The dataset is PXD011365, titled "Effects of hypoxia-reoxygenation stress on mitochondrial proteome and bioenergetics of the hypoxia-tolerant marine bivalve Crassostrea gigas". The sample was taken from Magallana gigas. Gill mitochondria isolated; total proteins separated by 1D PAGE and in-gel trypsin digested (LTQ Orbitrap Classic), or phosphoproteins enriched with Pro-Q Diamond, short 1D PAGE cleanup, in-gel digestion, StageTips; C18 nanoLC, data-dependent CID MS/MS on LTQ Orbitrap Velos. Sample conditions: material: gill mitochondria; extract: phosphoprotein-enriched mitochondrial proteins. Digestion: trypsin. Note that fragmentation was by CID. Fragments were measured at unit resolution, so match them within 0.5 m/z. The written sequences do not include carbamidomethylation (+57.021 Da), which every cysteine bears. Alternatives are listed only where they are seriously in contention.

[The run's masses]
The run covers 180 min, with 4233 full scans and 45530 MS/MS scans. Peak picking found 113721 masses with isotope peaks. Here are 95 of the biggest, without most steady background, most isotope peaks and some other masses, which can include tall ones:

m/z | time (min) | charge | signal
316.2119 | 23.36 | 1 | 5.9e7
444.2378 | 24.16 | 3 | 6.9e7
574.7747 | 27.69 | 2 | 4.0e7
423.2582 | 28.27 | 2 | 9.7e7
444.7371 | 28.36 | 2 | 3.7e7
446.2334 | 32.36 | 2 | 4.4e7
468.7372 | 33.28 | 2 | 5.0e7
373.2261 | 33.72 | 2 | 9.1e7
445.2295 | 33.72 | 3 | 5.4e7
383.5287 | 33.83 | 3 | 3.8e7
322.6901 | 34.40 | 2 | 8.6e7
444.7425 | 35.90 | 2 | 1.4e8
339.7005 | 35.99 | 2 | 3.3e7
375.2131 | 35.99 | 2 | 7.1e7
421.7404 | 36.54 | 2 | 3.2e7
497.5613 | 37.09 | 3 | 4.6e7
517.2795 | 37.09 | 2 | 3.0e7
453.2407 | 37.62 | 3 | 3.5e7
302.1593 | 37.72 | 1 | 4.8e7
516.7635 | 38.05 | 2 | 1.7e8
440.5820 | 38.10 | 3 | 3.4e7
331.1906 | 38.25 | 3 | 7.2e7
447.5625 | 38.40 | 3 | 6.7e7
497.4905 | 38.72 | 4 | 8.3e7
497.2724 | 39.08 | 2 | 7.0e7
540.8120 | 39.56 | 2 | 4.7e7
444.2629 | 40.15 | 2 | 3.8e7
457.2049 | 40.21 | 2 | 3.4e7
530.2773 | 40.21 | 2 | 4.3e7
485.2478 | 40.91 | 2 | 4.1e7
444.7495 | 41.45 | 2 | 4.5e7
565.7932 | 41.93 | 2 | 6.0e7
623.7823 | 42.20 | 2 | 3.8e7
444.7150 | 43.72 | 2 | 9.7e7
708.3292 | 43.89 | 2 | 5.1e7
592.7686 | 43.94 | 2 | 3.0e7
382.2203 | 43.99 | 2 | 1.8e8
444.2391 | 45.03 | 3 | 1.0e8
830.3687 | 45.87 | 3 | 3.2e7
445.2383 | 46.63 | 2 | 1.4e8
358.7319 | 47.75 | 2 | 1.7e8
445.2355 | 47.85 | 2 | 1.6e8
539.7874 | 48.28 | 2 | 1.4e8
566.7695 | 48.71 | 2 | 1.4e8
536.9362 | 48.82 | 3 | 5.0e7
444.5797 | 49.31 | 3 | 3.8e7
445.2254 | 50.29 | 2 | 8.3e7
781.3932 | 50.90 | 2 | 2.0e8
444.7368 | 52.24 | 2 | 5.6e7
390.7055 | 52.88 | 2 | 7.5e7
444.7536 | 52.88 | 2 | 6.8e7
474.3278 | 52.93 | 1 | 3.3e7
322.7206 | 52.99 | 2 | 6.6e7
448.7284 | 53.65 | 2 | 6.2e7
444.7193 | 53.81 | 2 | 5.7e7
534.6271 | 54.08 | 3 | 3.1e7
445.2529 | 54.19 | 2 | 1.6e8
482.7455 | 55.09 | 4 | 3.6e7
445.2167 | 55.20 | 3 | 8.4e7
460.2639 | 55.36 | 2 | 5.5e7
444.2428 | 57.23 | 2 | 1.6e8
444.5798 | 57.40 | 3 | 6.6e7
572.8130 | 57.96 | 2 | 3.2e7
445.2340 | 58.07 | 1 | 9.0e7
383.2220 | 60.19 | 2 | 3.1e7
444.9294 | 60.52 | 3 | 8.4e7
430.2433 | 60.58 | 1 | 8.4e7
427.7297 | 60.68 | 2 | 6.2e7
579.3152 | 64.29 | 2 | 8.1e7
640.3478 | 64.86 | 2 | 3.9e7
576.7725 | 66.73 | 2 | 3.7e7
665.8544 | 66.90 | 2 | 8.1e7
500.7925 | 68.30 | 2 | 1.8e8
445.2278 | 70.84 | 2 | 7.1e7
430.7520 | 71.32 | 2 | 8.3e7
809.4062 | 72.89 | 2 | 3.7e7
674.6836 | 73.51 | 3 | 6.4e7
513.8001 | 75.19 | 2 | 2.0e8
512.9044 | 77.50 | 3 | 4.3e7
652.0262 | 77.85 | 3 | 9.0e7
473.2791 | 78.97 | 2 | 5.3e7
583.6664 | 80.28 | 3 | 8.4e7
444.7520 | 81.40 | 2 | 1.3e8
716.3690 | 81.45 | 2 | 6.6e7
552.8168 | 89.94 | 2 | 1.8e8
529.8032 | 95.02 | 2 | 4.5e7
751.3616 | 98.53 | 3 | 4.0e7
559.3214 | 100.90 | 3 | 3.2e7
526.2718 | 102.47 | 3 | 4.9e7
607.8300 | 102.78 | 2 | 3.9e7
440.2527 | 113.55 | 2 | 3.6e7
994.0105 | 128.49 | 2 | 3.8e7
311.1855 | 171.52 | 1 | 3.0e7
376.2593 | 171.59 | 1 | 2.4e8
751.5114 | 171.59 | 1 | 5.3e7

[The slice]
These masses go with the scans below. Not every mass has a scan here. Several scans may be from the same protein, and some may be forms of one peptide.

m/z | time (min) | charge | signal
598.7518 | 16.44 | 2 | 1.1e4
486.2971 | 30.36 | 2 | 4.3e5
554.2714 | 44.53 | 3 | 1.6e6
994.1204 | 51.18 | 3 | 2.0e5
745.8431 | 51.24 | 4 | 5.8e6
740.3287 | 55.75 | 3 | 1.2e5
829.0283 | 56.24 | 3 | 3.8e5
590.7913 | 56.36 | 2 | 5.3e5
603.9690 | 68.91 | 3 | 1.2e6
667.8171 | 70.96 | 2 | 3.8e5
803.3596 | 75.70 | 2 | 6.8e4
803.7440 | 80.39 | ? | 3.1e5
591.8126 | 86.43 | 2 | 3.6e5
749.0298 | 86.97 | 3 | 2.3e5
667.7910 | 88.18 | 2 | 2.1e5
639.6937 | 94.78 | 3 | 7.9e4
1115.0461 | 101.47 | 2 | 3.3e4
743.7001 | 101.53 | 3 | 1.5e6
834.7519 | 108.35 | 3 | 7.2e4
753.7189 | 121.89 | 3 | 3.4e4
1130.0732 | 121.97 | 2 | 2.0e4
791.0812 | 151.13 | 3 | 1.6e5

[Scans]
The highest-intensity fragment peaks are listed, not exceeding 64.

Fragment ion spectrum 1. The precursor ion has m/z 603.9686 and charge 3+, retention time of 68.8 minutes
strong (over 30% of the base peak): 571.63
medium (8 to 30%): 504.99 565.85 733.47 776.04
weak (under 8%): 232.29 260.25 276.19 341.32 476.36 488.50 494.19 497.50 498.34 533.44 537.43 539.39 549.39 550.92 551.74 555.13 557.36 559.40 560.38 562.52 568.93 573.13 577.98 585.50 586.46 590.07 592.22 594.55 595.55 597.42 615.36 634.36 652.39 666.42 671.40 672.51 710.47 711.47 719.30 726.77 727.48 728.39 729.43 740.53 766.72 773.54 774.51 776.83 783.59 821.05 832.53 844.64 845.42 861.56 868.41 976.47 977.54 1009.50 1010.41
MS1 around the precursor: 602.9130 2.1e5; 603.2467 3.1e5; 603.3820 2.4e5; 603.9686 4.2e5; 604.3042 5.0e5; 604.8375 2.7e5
Fragment assignments: -
Leading candidate: none found

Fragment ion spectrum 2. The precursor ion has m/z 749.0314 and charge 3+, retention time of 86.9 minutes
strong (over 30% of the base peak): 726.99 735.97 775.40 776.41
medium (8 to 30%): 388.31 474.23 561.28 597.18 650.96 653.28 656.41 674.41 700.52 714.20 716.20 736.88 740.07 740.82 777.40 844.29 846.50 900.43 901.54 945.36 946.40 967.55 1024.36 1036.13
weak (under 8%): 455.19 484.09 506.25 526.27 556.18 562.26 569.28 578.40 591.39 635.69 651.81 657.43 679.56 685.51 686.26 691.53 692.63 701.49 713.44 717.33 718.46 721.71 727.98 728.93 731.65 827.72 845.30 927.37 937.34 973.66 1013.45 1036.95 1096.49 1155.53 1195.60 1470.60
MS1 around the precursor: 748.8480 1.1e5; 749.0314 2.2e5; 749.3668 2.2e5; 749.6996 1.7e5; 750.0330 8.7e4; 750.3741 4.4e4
Fragment assignments: y5 = 591.39, y7 +PS = 775.40, y7++ = 388.31, y8 +A = 846.50, y12++ = 650.96, b7 = 844.29, b8 +T = 945.36, b10 +PI = 1155.53, b10++ = 578.40, b11++ +D = 635.69, b12++ +E = 700.52, b13 +A = 1470.60, b13++ = 735.97, b19++ = 1036.13, b8-H2O = 927.37, b9-H2O = 1024.36, b10-H2O++ = 569.28, b13-H2O++ = 726.99, y7 13C = 776.41, b7 13C = 845.30, b8 13C = 946.40
Leading candidate: ETAHEYLTPIDEAPSGM[Oxidation]LVR
ID confidence: 90%
Protein: Rho GDP-dissociation inhibitor 3 (A0A8W8LTW2, Magallana gigas)

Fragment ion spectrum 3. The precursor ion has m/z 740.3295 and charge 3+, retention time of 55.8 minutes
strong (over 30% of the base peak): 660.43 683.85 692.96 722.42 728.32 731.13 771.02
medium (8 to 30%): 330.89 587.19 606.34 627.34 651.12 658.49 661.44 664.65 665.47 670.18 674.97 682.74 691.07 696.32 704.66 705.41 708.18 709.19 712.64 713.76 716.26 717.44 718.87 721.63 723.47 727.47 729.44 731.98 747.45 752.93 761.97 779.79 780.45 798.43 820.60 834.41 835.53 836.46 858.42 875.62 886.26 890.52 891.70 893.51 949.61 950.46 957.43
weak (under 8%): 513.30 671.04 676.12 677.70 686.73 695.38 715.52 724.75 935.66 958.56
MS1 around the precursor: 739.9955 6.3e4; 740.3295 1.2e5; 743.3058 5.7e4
Fragment assignments: -
Leading candidate: no confident match

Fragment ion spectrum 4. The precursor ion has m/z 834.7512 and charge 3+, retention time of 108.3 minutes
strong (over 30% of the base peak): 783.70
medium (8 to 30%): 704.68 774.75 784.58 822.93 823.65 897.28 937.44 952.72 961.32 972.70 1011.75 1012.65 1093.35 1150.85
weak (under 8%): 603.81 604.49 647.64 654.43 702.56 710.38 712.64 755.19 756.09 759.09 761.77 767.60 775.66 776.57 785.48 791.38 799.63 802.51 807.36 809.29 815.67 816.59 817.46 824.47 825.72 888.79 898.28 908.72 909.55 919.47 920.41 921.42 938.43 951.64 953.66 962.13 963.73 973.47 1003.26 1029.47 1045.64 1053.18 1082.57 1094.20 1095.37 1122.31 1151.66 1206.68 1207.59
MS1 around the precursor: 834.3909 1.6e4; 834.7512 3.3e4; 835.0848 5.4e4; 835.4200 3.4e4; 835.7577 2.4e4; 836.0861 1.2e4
Fragment assignments: y5 = 654.43, y8 +ALL = 951.64, y11 +PSA = 1206.68, y13++ +NS = 704.68, y15++ +GT = 783.70, y17++ +NI = 897.28, y18++ +Q = 961.32, y19++ +T = 1011.75, y20++ +Y = 1093.35, y21++ +D = 1150.85, b6 = 710.38, b8 +NI = 937.44, b8 13C = 938.43
Leading candidate: MADYTQNIGTNSPSAALLHTLQR
ID confidence: 99%
Protein: Golgi SNAP receptor complex member 1 (A0A8W8KCB2, Magallana gigas)

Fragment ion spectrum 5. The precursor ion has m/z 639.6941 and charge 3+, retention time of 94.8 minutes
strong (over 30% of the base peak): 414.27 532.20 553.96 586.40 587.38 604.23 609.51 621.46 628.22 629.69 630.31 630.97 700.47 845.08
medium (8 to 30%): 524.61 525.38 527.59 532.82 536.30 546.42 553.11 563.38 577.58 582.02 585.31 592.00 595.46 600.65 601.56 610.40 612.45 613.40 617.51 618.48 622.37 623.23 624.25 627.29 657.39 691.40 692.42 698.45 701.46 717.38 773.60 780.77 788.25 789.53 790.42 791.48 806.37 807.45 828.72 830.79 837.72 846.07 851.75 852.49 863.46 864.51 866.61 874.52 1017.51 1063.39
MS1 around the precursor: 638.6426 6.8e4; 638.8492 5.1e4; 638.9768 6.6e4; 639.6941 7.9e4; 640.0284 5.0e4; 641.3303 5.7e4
Fragment assignments: y5 = 587.38, y6 +L = 700.47, y7 +Y = 863.46, y9++ +NN = 546.42, b5 = 585.31, b6 +L = 698.45, b10++ = 609.51, b14++ = 837.72, y6 13C = 701.46, y7 13C = 864.51
Leading candidate: LSKLE[Methyl]LQNNYLTELPK
ID confidence: 60%
Other contenders: LSK[Methyl]LELQNNYLTELPK (confidence 25%); anything else (confidence 15%)
Protein: Leucine-rich repeat-containing protein 15 (A0A8W8NE73, Magallana gigas)

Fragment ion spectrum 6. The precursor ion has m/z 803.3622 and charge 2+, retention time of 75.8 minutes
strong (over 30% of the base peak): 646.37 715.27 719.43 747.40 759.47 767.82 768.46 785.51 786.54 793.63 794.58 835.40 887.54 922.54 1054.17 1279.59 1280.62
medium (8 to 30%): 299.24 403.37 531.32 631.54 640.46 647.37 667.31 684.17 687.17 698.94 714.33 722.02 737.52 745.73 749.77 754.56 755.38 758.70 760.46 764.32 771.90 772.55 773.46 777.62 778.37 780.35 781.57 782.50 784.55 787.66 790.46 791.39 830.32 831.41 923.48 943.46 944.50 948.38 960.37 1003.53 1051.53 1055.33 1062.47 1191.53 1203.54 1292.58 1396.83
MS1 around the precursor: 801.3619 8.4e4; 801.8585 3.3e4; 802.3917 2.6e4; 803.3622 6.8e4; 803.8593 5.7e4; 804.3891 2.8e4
Fragment assignments: y3 +VER = 403.37, y4 +Q = 531.32, y5 +D = 646.37, y6 +I = 759.47, y7 +Y = 922.54, y8 +E = 1051.53, y11 +GGN = 1279.59, y11++ = 640.46, y12++ +Y = 722.02, b6 = 684.17, b8 +YI = 960.37, b10 +DQ = 1203.54, b6-NH3 = 667.31, b7-NH3 = 830.32, b8-NH3 = 943.46, a2 = 299.24, precursor-H2O++ = 794.58, y5 13C = 647.37, y6 13C = 760.46, b7-NH3 13C = 831.41, y7 13C = 923.48, y11 13C = 1280.62
Leading candidate: YYGGNEYIDQVER
ID confidence: 99%
Protein: Serine hydroxymethyltransferase (A0A8W8M8Z4, Magallana gigas)

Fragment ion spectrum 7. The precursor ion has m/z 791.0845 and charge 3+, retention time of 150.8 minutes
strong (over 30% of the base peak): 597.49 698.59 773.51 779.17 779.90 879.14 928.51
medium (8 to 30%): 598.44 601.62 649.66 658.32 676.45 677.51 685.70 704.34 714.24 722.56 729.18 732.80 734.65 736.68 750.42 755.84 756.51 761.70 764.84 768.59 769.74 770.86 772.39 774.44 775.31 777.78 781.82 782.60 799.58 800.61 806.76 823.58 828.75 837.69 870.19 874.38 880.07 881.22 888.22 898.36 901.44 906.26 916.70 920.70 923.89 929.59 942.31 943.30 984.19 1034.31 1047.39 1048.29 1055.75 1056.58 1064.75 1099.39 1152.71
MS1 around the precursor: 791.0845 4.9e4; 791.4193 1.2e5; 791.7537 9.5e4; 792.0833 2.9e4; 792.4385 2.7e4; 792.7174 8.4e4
Fragment assignments: y5 = 597.49, y6 +T = 698.59, y7 +T = 799.58, y8 +E = 928.51, y13++ = 775.31, b6 = 676.45, b7 +F = 823.58, b10 +PTM = 1152.71, b12++ +YQ = 722.56, b14++ +ET = 837.69, b15++ +T = 888.22, b19++ = 1099.39, b15-H2O++ = 879.14, y5 13C = 598.44, y7 13C = 800.61, y8 13C = 929.59
Leading candidate: KFLEGTFPTMYQETTPIVIR
ID confidence: 99%
Protein: Uncharacterized protein (A0A8W8IAR9, Magallana gigas)

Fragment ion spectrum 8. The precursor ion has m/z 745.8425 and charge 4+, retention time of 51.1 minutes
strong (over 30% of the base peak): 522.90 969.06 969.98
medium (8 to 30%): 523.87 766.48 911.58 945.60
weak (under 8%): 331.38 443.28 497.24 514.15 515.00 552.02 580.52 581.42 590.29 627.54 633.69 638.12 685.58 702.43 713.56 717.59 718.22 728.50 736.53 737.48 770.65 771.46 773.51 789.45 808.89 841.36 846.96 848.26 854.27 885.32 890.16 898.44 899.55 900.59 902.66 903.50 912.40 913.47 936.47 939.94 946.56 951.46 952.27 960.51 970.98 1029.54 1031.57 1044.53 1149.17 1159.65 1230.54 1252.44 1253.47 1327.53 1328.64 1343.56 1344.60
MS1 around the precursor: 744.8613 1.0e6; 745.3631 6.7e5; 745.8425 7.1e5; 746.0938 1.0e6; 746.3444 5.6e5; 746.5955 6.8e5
Fragment assignments: y9++ = 522.90, y10 +D = 1159.65, y12++ +ED = 702.43, y20+++ = 766.48, b12 = 1327.53, b14++ +LH = 789.45, b16++ +ED = 911.58, b17++ +D = 969.06, b25+++ = 945.60, y5-NH3 = 497.24, b9-H2O = 936.47, b12 13C = 1328.64
Leading candidate: [Acetyl]-AEAENKPTAEEDLHEDDPNYRAPAQK
ID confidence: 98%
Protein: Rho GDP-dissociation inhibitor 3 (A0A8W8LTW2, Magallana gigas)

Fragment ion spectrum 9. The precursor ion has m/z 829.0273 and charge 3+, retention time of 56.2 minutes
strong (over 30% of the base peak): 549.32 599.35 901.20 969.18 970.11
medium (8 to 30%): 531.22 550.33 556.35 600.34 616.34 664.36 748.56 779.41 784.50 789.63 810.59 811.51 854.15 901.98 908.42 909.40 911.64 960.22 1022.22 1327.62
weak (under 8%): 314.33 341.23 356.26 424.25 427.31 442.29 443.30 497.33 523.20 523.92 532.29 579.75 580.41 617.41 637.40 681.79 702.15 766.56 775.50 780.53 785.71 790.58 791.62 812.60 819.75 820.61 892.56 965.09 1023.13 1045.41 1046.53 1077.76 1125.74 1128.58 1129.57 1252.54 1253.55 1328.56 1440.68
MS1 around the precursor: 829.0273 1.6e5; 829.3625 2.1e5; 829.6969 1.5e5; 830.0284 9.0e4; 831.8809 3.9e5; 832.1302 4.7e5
Compared with scan 8, this peptide measures about 495.28 Da lighter. The peaks in common include that scan's b12, b14++, b16++ and b17++. Moved by the same mass: that scan's y10 to 664.36 (y5 here).
Fragment assignments: y4 = 549.32, y5 +D = 664.36, y6 +D = 779.41, y7 +E = 908.42, y8 +H = 1045.41, y10++ +DL = 637.40, y12++ +EE = 766.56, y15++ +PTA = 901.20, y16++ +K = 965.09, y17++ +N = 1022.22, y19+++ +AE = 748.56, b8++ = 442.29, b12 = 1327.62, b13 +L = 1440.68, b14++ +H = 789.63, b15++ +E = 854.15, b16++ +D = 911.64, b17++ +D = 969.18, y4-H2O = 531.22, b17-H2O++ = 960.22, y4 13C = 550.33, y7 13C = 909.40, b12 13C = 1328.56
Leading candidate: [Acetyl]-AEAENKPTAEEDLHEDDPNYR
ID confidence: 99%
Protein: Rho GDP-dissociation inhibitor 3 (A0A8W8LTW2, Magallana gigas)

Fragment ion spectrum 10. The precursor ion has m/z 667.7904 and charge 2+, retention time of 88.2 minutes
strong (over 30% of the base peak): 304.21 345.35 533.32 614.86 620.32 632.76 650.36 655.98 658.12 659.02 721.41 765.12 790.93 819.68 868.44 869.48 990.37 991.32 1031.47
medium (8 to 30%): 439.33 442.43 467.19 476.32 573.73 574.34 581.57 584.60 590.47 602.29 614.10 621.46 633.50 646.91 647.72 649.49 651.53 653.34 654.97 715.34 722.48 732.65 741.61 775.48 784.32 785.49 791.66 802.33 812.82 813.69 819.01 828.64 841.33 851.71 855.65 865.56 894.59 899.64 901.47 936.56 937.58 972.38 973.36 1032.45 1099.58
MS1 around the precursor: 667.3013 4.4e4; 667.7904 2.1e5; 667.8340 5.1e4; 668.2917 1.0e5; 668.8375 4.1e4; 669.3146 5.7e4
Fragment assignments: y3 +PTK = 345.35, y4 +M = 476.32, y5 +G = 533.32, y6 +S = 620.32, y7 +T = 721.41, y8 +F = 868.44, y9 +Y = 1031.47, b3 +DGM = 304.21, b4 +Y = 467.19, b5 +F = 614.10, b6 +T = 715.34, b7 +S = 802.33, b9 +GM = 990.37, y6-H2O = 602.29, b7-H2O = 784.32, b8-H2O = 841.33, b9-H2O = 972.38, precursor-H2O++ = 659.02, y6 13C = 621.46, y7 13C = 722.48, y8 13C = 869.48, b9-H2O 13C = 973.36, b9 13C = 991.32, y9 13C = 1032.45
Leading candidate: DGMYFTSGMPTK
ID confidence: 99%
Protein: SEA domain-containing protein (CGI_10026807, K1QCS2, Magallana gigas)

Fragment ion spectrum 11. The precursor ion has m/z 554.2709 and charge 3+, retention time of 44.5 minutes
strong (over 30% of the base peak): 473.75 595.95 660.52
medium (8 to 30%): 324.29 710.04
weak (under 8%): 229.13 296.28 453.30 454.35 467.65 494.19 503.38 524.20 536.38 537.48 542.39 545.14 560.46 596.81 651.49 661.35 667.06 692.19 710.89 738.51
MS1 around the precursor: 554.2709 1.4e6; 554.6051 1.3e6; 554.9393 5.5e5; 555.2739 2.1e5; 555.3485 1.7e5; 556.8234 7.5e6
Fragment assignments: y9++ = 560.46, y10++ +A = 595.95, y11++ +E = 660.52, y12++ +V = 710.04, y12+++ = 473.75, b5 = 542.39, y11-H2O++ = 651.49, b3-H2O = 324.29, b4-H2O = 453.30, b5-H2O = 524.20, b4-H2O 13C = 454.35
Leading candidate: EIVEADQEDESLRK
ID confidence: 90%
Protein: Rho GDP-dissociation inhibitor 3 (A0A8W8LTW2, Magallana gigas)

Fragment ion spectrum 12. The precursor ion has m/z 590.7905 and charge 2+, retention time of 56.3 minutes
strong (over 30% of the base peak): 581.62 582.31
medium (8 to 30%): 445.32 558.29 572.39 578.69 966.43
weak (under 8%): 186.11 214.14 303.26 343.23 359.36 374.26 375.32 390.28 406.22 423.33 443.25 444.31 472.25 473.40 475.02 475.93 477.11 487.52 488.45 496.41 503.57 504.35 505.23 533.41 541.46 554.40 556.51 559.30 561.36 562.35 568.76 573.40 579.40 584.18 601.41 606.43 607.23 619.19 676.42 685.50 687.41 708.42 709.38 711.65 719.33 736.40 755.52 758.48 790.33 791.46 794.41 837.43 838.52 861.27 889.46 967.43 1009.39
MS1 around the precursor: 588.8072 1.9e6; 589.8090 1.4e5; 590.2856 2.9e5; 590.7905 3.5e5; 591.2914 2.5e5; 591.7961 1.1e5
Fragment assignments: y2 +QR = 303.26, y3 +A = 374.26, y4 +A = 445.32, y5 +L = 558.29, y6 +E = 687.41, y7 +A = 758.48, y8 +M = 889.46, b6 = 736.40, b3-NH3 = 406.22, b4-NH3 = 477.11, b6-NH3 = 719.33, b7-NH3 = 790.33, a6 = 708.42, precursor-H2O++ = 581.62, y3 13C = 375.32, y5 13C = 559.30, b7-NH3 13C = 791.46
Leading candidate: QYMAELAAQR
ID confidence: 99%
Protein: Nephrocystin-1 (CGI_10006230, K1PVN7, Magallana gigas)

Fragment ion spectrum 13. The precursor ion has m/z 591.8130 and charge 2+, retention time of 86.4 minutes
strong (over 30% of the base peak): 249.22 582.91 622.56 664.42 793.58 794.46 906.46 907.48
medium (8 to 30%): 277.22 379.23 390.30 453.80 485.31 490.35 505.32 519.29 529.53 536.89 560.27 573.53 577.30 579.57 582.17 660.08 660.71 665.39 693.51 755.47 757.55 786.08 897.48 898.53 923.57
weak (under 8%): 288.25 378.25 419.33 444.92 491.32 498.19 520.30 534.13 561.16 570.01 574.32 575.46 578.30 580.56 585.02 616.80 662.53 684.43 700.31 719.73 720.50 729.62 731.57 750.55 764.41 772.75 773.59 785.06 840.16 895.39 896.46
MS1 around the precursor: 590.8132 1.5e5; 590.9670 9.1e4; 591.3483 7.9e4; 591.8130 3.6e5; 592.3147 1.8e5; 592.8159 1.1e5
Fragment assignments: y2 +LR = 288.25, y3 +M = 419.33, y4 +A = 490.35, y5 +S = 577.30, y6 +S = 664.42, y7 +E = 793.58, y8 +L = 906.46, y8++ = 453.80, b2 +YL = 277.22, b3 +L = 390.30, b4 +E = 519.29, b6 +SS = 693.51, b7 +A = 764.41, b8 +M = 895.39, y5-NH3 = 560.27, a2 = 249.22, precursor-H2O++ = 582.91, b4 13C = 520.30, y5-NH3 13C = 561.16, y5 13C = 578.30, y6 13C = 665.39, y7 13C = 794.46, y8 13C = 907.48
Leading candidate: YLLESSAMLR
ID confidence: 99%
Protein: Leucine-rich repeat-containing protein 15 (A0A8W8NE73, Magallana gigas)

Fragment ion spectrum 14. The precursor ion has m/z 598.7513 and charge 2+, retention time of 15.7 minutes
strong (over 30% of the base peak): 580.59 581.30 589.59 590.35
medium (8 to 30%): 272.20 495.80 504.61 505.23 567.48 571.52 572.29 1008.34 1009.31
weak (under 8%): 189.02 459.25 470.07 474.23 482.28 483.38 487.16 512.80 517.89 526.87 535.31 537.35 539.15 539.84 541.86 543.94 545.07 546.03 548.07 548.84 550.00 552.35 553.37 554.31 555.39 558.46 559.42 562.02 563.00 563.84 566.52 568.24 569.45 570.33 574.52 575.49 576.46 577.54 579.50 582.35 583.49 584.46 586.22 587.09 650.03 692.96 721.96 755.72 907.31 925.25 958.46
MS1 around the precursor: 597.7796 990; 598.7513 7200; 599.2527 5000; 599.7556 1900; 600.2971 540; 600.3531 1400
Fragment assignments: -
Leading candidate: no reliable match

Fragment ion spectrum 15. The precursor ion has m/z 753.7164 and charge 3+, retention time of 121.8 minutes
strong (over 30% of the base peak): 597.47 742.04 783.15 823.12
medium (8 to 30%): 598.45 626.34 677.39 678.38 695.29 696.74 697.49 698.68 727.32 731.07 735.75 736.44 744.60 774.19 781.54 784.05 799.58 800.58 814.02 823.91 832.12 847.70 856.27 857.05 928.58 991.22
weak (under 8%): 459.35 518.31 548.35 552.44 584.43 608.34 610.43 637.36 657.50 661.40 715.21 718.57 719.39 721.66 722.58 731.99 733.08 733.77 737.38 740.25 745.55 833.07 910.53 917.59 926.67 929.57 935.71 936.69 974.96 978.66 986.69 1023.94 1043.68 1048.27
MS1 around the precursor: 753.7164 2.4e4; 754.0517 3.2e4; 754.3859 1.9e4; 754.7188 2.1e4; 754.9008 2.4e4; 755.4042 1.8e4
Compared with scan 7, this peptide measures about 112.10 Da lighter. Shared peaks include scan 7's y5, y7 and y8. Moved by the same mass, divided by the ion's charge: scan 7's b15++ to 832.12 (b14++ here).
Fragment assignments: y5 = 597.47, y7 +TT = 799.58, y8 +E = 928.58, y10++ +YQ = 610.43, y13++ +PTM[Oxidation] = 783.15, y16++ +GTF = 935.71, b5 = 548.35, b6 +F = 695.29, b12++ = 731.07, b14++ +TT = 832.12, y8-H2O = 910.53, b6-H2O = 677.39, b14-H2O++ = 823.12, b13++ or y7-H2O = 781.54, y5 13C = 598.45, y8 13C = 929.57
Leading candidate: FLEGTFPTM[Oxidation]YQETTPIVIR
ID confidence: 90%
Protein: Uncharacterized protein (A0A8W8IAR9, Magallana gigas)

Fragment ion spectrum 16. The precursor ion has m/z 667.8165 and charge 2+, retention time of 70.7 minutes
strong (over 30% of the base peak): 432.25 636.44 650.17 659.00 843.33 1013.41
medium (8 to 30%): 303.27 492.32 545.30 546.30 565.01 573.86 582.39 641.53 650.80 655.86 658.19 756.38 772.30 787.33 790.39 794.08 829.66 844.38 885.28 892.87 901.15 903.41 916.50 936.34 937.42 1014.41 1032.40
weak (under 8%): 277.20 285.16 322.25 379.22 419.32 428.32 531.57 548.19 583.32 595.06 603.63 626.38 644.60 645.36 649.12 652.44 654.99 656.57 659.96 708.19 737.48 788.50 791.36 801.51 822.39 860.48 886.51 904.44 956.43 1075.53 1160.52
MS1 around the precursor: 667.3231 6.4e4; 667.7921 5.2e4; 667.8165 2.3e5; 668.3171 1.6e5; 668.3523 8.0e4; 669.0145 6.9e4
Fragment assignments: y2 +QR = 303.27, y3 +E = 432.25, y4 +L = 545.30, y5 +I = 658.19, y6 +E = 787.33, y7 +E = 916.50, y9++ +TE = 573.86, b4 = 419.32, b5 +E = 548.19, b7 +EI = 790.39, b8 +L = 903.41, b9 +E = 1032.40, b10 +Q = 1160.52, y2-H2O = 285.16, y9-H2O++ = 565.01, b7-H2O = 772.30, b8-H2O = 885.28, precursor-H2O++ = 659.00, y4 13C = 546.30, y6 13C = 788.50, b7 13C = 791.36, b8 13C = 904.44
Leading candidate: GMTEEEILEQR
ID confidence: 99%
Protein: Nephrocystin-1 (CGI_10006230, K1PVN7, Magallana gigas)

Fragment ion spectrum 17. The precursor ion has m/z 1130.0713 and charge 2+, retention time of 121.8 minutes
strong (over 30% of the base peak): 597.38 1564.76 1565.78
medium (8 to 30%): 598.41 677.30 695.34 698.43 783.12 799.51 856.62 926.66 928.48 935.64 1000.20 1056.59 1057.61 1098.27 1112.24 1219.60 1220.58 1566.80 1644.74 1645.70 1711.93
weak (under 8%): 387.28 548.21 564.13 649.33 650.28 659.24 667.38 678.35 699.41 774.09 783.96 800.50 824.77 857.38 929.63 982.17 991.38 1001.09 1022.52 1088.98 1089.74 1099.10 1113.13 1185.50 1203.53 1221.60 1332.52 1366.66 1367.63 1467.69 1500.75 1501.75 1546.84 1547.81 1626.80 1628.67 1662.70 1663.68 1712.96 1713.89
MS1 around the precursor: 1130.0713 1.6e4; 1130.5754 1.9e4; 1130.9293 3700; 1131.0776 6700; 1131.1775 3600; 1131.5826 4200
The same neutral mass as scan 15, at another charge and at about the same time. Recurring here: scan 15's b5, b6, y5, y7, y8, y13++ and y16++.
Fragment assignments: y3 +VIR = 387.28, y5 +PI = 597.38, y6 +T = 698.43, y7 +T = 799.51, y8 +E = 928.48, y9 +Q = 1056.59, y10 +Y = 1219.60, y11 +M[Oxidation] = 1366.66, y12 +T = 1467.69, y13 +P = 1564.76, y13++ = 783.12, y14 +F = 1711.93, y14++ = 856.62, y16++ +GT = 935.64, y17++ +E = 1000.20, b5 = 548.21, b6 +F = 695.34, b10 = 1203.53, b14 = 1662.70, y13-H2O = 1546.84, y16-H2O++ = 926.66, b6-H2O = 677.30, b9-H2O = 1022.52, b10-H2O = 1185.50, b14-H2O = 1644.74, a6 = 667.38, y5 13C = 598.41, b6-H2O 13C = 678.35, y6 13C = 699.41, y7 13C = 800.50, y8 13C = 929.63, y9 13C = 1057.61, y10 13C = 1220.58, y11 13C = 1367.63, y13 13C = 1565.78, b14 13C = 1663.68, y14 13C = 1712.96
Leading candidate: FLEGTFPTM[Oxidation]YQETTPIVIR
ID confidence: 99%
Protein: Uncharacterized protein (A0A8W8IAR9, Magallana gigas)

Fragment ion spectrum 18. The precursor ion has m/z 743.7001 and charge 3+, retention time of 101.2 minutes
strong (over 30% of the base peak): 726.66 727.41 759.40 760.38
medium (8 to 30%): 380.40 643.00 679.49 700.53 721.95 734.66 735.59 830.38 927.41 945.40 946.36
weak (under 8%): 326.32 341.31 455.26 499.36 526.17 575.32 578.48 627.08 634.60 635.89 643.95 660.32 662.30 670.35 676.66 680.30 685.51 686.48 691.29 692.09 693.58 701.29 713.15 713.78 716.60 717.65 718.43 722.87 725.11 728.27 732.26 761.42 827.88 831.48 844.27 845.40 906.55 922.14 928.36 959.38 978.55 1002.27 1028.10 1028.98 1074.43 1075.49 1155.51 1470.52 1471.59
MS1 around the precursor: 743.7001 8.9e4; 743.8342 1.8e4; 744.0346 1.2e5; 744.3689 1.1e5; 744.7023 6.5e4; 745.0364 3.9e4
Compared with scan 2, this peptide measures about 15.99 Da lighter. Recurring here: that scan's b7, b8, b10, b11++, b12++, b13 and b13++. Shifted by that mass, divided by the ion's charge: scan 2's b19++ to 1028.10, y5 to 575.32, y7 to 759.40, y7++ to 380.40, y8 to 830.38.
Fragment assignments: y5 = 575.32, y6 +S = 662.30, y7 +P = 759.40, y7++ = 380.40, y8 +A = 830.38, y9 +E = 959.38, y10 +D = 1074.43, y12++ +PI = 643.00, b7 = 844.27, b8 +T = 945.40, b10 +PI = 1155.51, b11++ +D = 635.89, b12++ +E = 700.53, b13 +A = 1470.52, b13++ = 735.59, b15++ +PS = 827.88, b18++ +GML = 978.55, b19++ +V = 1028.10, b6-H2O = 713.15, b8-H2O = 927.41, b12-H2O++ = 691.29, b13-H2O++ = 726.66, y7 13C = 760.38, b7 13C = 845.40, b8-H2O 13C = 928.36, b8 13C = 946.36, y10 13C = 1075.49, b13 13C = 1471.59
Leading candidate: ETAHEYLTPIDEAPSGMLVR
ID confidence: 99%
Protein: Rho GDP-dissociation inhibitor 3 (A0A8W8LTW2, Magallana gigas)

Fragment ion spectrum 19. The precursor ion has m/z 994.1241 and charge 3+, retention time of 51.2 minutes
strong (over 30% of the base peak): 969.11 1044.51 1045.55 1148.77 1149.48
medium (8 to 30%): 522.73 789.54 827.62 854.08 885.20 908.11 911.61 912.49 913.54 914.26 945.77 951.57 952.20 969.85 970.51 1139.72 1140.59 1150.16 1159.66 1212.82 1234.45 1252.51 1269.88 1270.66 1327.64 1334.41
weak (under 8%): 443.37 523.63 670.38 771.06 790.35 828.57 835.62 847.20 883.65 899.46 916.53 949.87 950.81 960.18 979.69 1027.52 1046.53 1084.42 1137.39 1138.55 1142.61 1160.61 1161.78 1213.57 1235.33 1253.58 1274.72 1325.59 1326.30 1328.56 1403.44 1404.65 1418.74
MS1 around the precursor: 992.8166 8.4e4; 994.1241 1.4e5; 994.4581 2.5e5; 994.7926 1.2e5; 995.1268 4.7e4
Same neutral mass as scan 8, in a different charge state and at about the same time. The peaks in common include scan 8's b12, b14++, b16++, b17++, b25+++ and y10.
Fragment assignments: y6 = 670.38, y9 +PNY = 1044.51, y10 +D = 1159.66, y11 +D = 1274.72, y14++ +LHE = 827.62, y15++ +D = 885.20, y20++ = 1148.77, y21++ +K = 1212.82, y23++ +EN = 1334.41, y24+++ +A = 913.54, b8 = 883.65, b12 = 1327.64, b14++ +LH = 789.54, b15++ +E = 854.08, b16++ +D = 911.61, b17++ +D = 969.11, b21++ = 1234.45, b25+++ = 945.77, y9-NH3 = 1027.52, y10-NH3 = 1142.61, y20-H2O++ = 1139.72, y22++ or b22++ = 1269.88, y9 13C = 1045.55, y10 13C = 1160.61, b12 13C = 1328.56
Leading candidate: [Acetyl]-AEAENKPTAEEDLHEDDPNYRAPAQK
ID confidence: 99%
Protein: Rho GDP-dissociation inhibitor 3 (A0A8W8LTW2, Magallana gigas)

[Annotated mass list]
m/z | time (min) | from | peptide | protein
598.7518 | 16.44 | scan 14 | not assigned | -
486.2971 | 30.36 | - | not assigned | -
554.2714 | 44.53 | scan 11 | EIVEADQEDESLRK | Rho GDP-dissociation inhibitor 3 (A0A8W8LTW2)
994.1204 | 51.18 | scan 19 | [Acetyl]-AEAENKPTAEEDLHEDDPNYRAPAQK | Rho GDP-dissociation inhibitor 3 (A0A8W8LTW2)
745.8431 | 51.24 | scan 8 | [Acetyl]-AEAENKPTAEEDLHEDDPNYRAPAQK | Rho GDP-dissociation inhibitor 3 (A0A8W8LTW2)
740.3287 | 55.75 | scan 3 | not assigned | -
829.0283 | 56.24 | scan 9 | [Acetyl]-AEAENKPTAEEDLHEDDPNYR | Rho GDP-dissociation inhibitor 3 (A0A8W8LTW2)
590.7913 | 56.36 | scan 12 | QYMAELAAQR | Nephrocystin-1 (K1PVN7)
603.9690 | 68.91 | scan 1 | not assigned | -
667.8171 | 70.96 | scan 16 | GMTEEEILEQR | Nephrocystin-1 (K1PVN7)
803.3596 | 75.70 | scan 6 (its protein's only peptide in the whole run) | YYGGNEYIDQVER | Serine hydroxymethyltransferase (A0A8W8M8Z4) (rests on one peptide)
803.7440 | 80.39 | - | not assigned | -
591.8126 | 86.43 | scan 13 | YLLESSAMLR | Leucine-rich repeat-containing protein 15 (A0A8W8NE73)
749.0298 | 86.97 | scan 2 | ETAHEYLTPIDEAPSGM[Oxidation]LVR | Rho GDP-dissociation inhibitor 3 (A0A8W8LTW2)
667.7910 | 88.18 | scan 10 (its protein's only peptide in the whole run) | DGMYFTSGMPTK | SEA domain-containing protein (K1QCS2) (rests on one peptide)
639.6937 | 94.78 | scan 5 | LSKLE[Methyl]LQNNYLTELPK (site uncertain) | Leucine-rich repeat-containing protein 15 (A0A8W8NE73)
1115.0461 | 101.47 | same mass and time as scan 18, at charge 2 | ETAHEYLTPIDEAPSGMLVR | Rho GDP-dissociation inhibitor 3 (A0A8W8LTW2)
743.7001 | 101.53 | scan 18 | ETAHEYLTPIDEAPSGMLVR | Rho GDP-dissociation inhibitor 3 (A0A8W8LTW2)
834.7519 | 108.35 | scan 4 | MADYTQNIGTNSPSAALLHTLQR | Golgi SNAP receptor complex member 1 (A0A8W8KCB2)
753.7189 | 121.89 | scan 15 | FLEGTFPTM[Oxidation]YQETTPIVIR | Uncharacterized protein (A0A8W8IAR9)
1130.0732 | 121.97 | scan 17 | FLEGTFPTM[Oxidation]YQETTPIVIR | Uncharacterized protein (A0A8W8IAR9)
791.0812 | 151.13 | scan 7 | KFLEGTFPTMYQETTPIVIR | Uncharacterized protein (A0A8W8IAR9)

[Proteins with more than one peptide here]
- Scans 2, 8, 9, 11, 18 and 19: 4 peptides of Rho GDP-dissociation inhibitor 3 (A0A8W8LTW2, Magallana gigas). These scans cover residues 11-36, 40-53 and 164-183 of its 215 residues.
- Scans 5 and 13: 2 peptides of Leucine-rich repeat-containing protein 15 (A0A8W8NE73, Magallana gigas). These scans cover residues 283-298 and 439-448 of its 672 residues.
- Scans 7, 15 and 17: 2 peptides of Uncharacterized protein (A0A8W8IAR9, Magallana gigas). These scans cover residues 88-107 of its 173 residues.
- Scans 12 and 16: 2 peptides of Nephrocystin-1 (CGI_10006230, K1PVN7, Magallana gigas). These scans cover residues 221-231 and 245-254 of its 329 residues.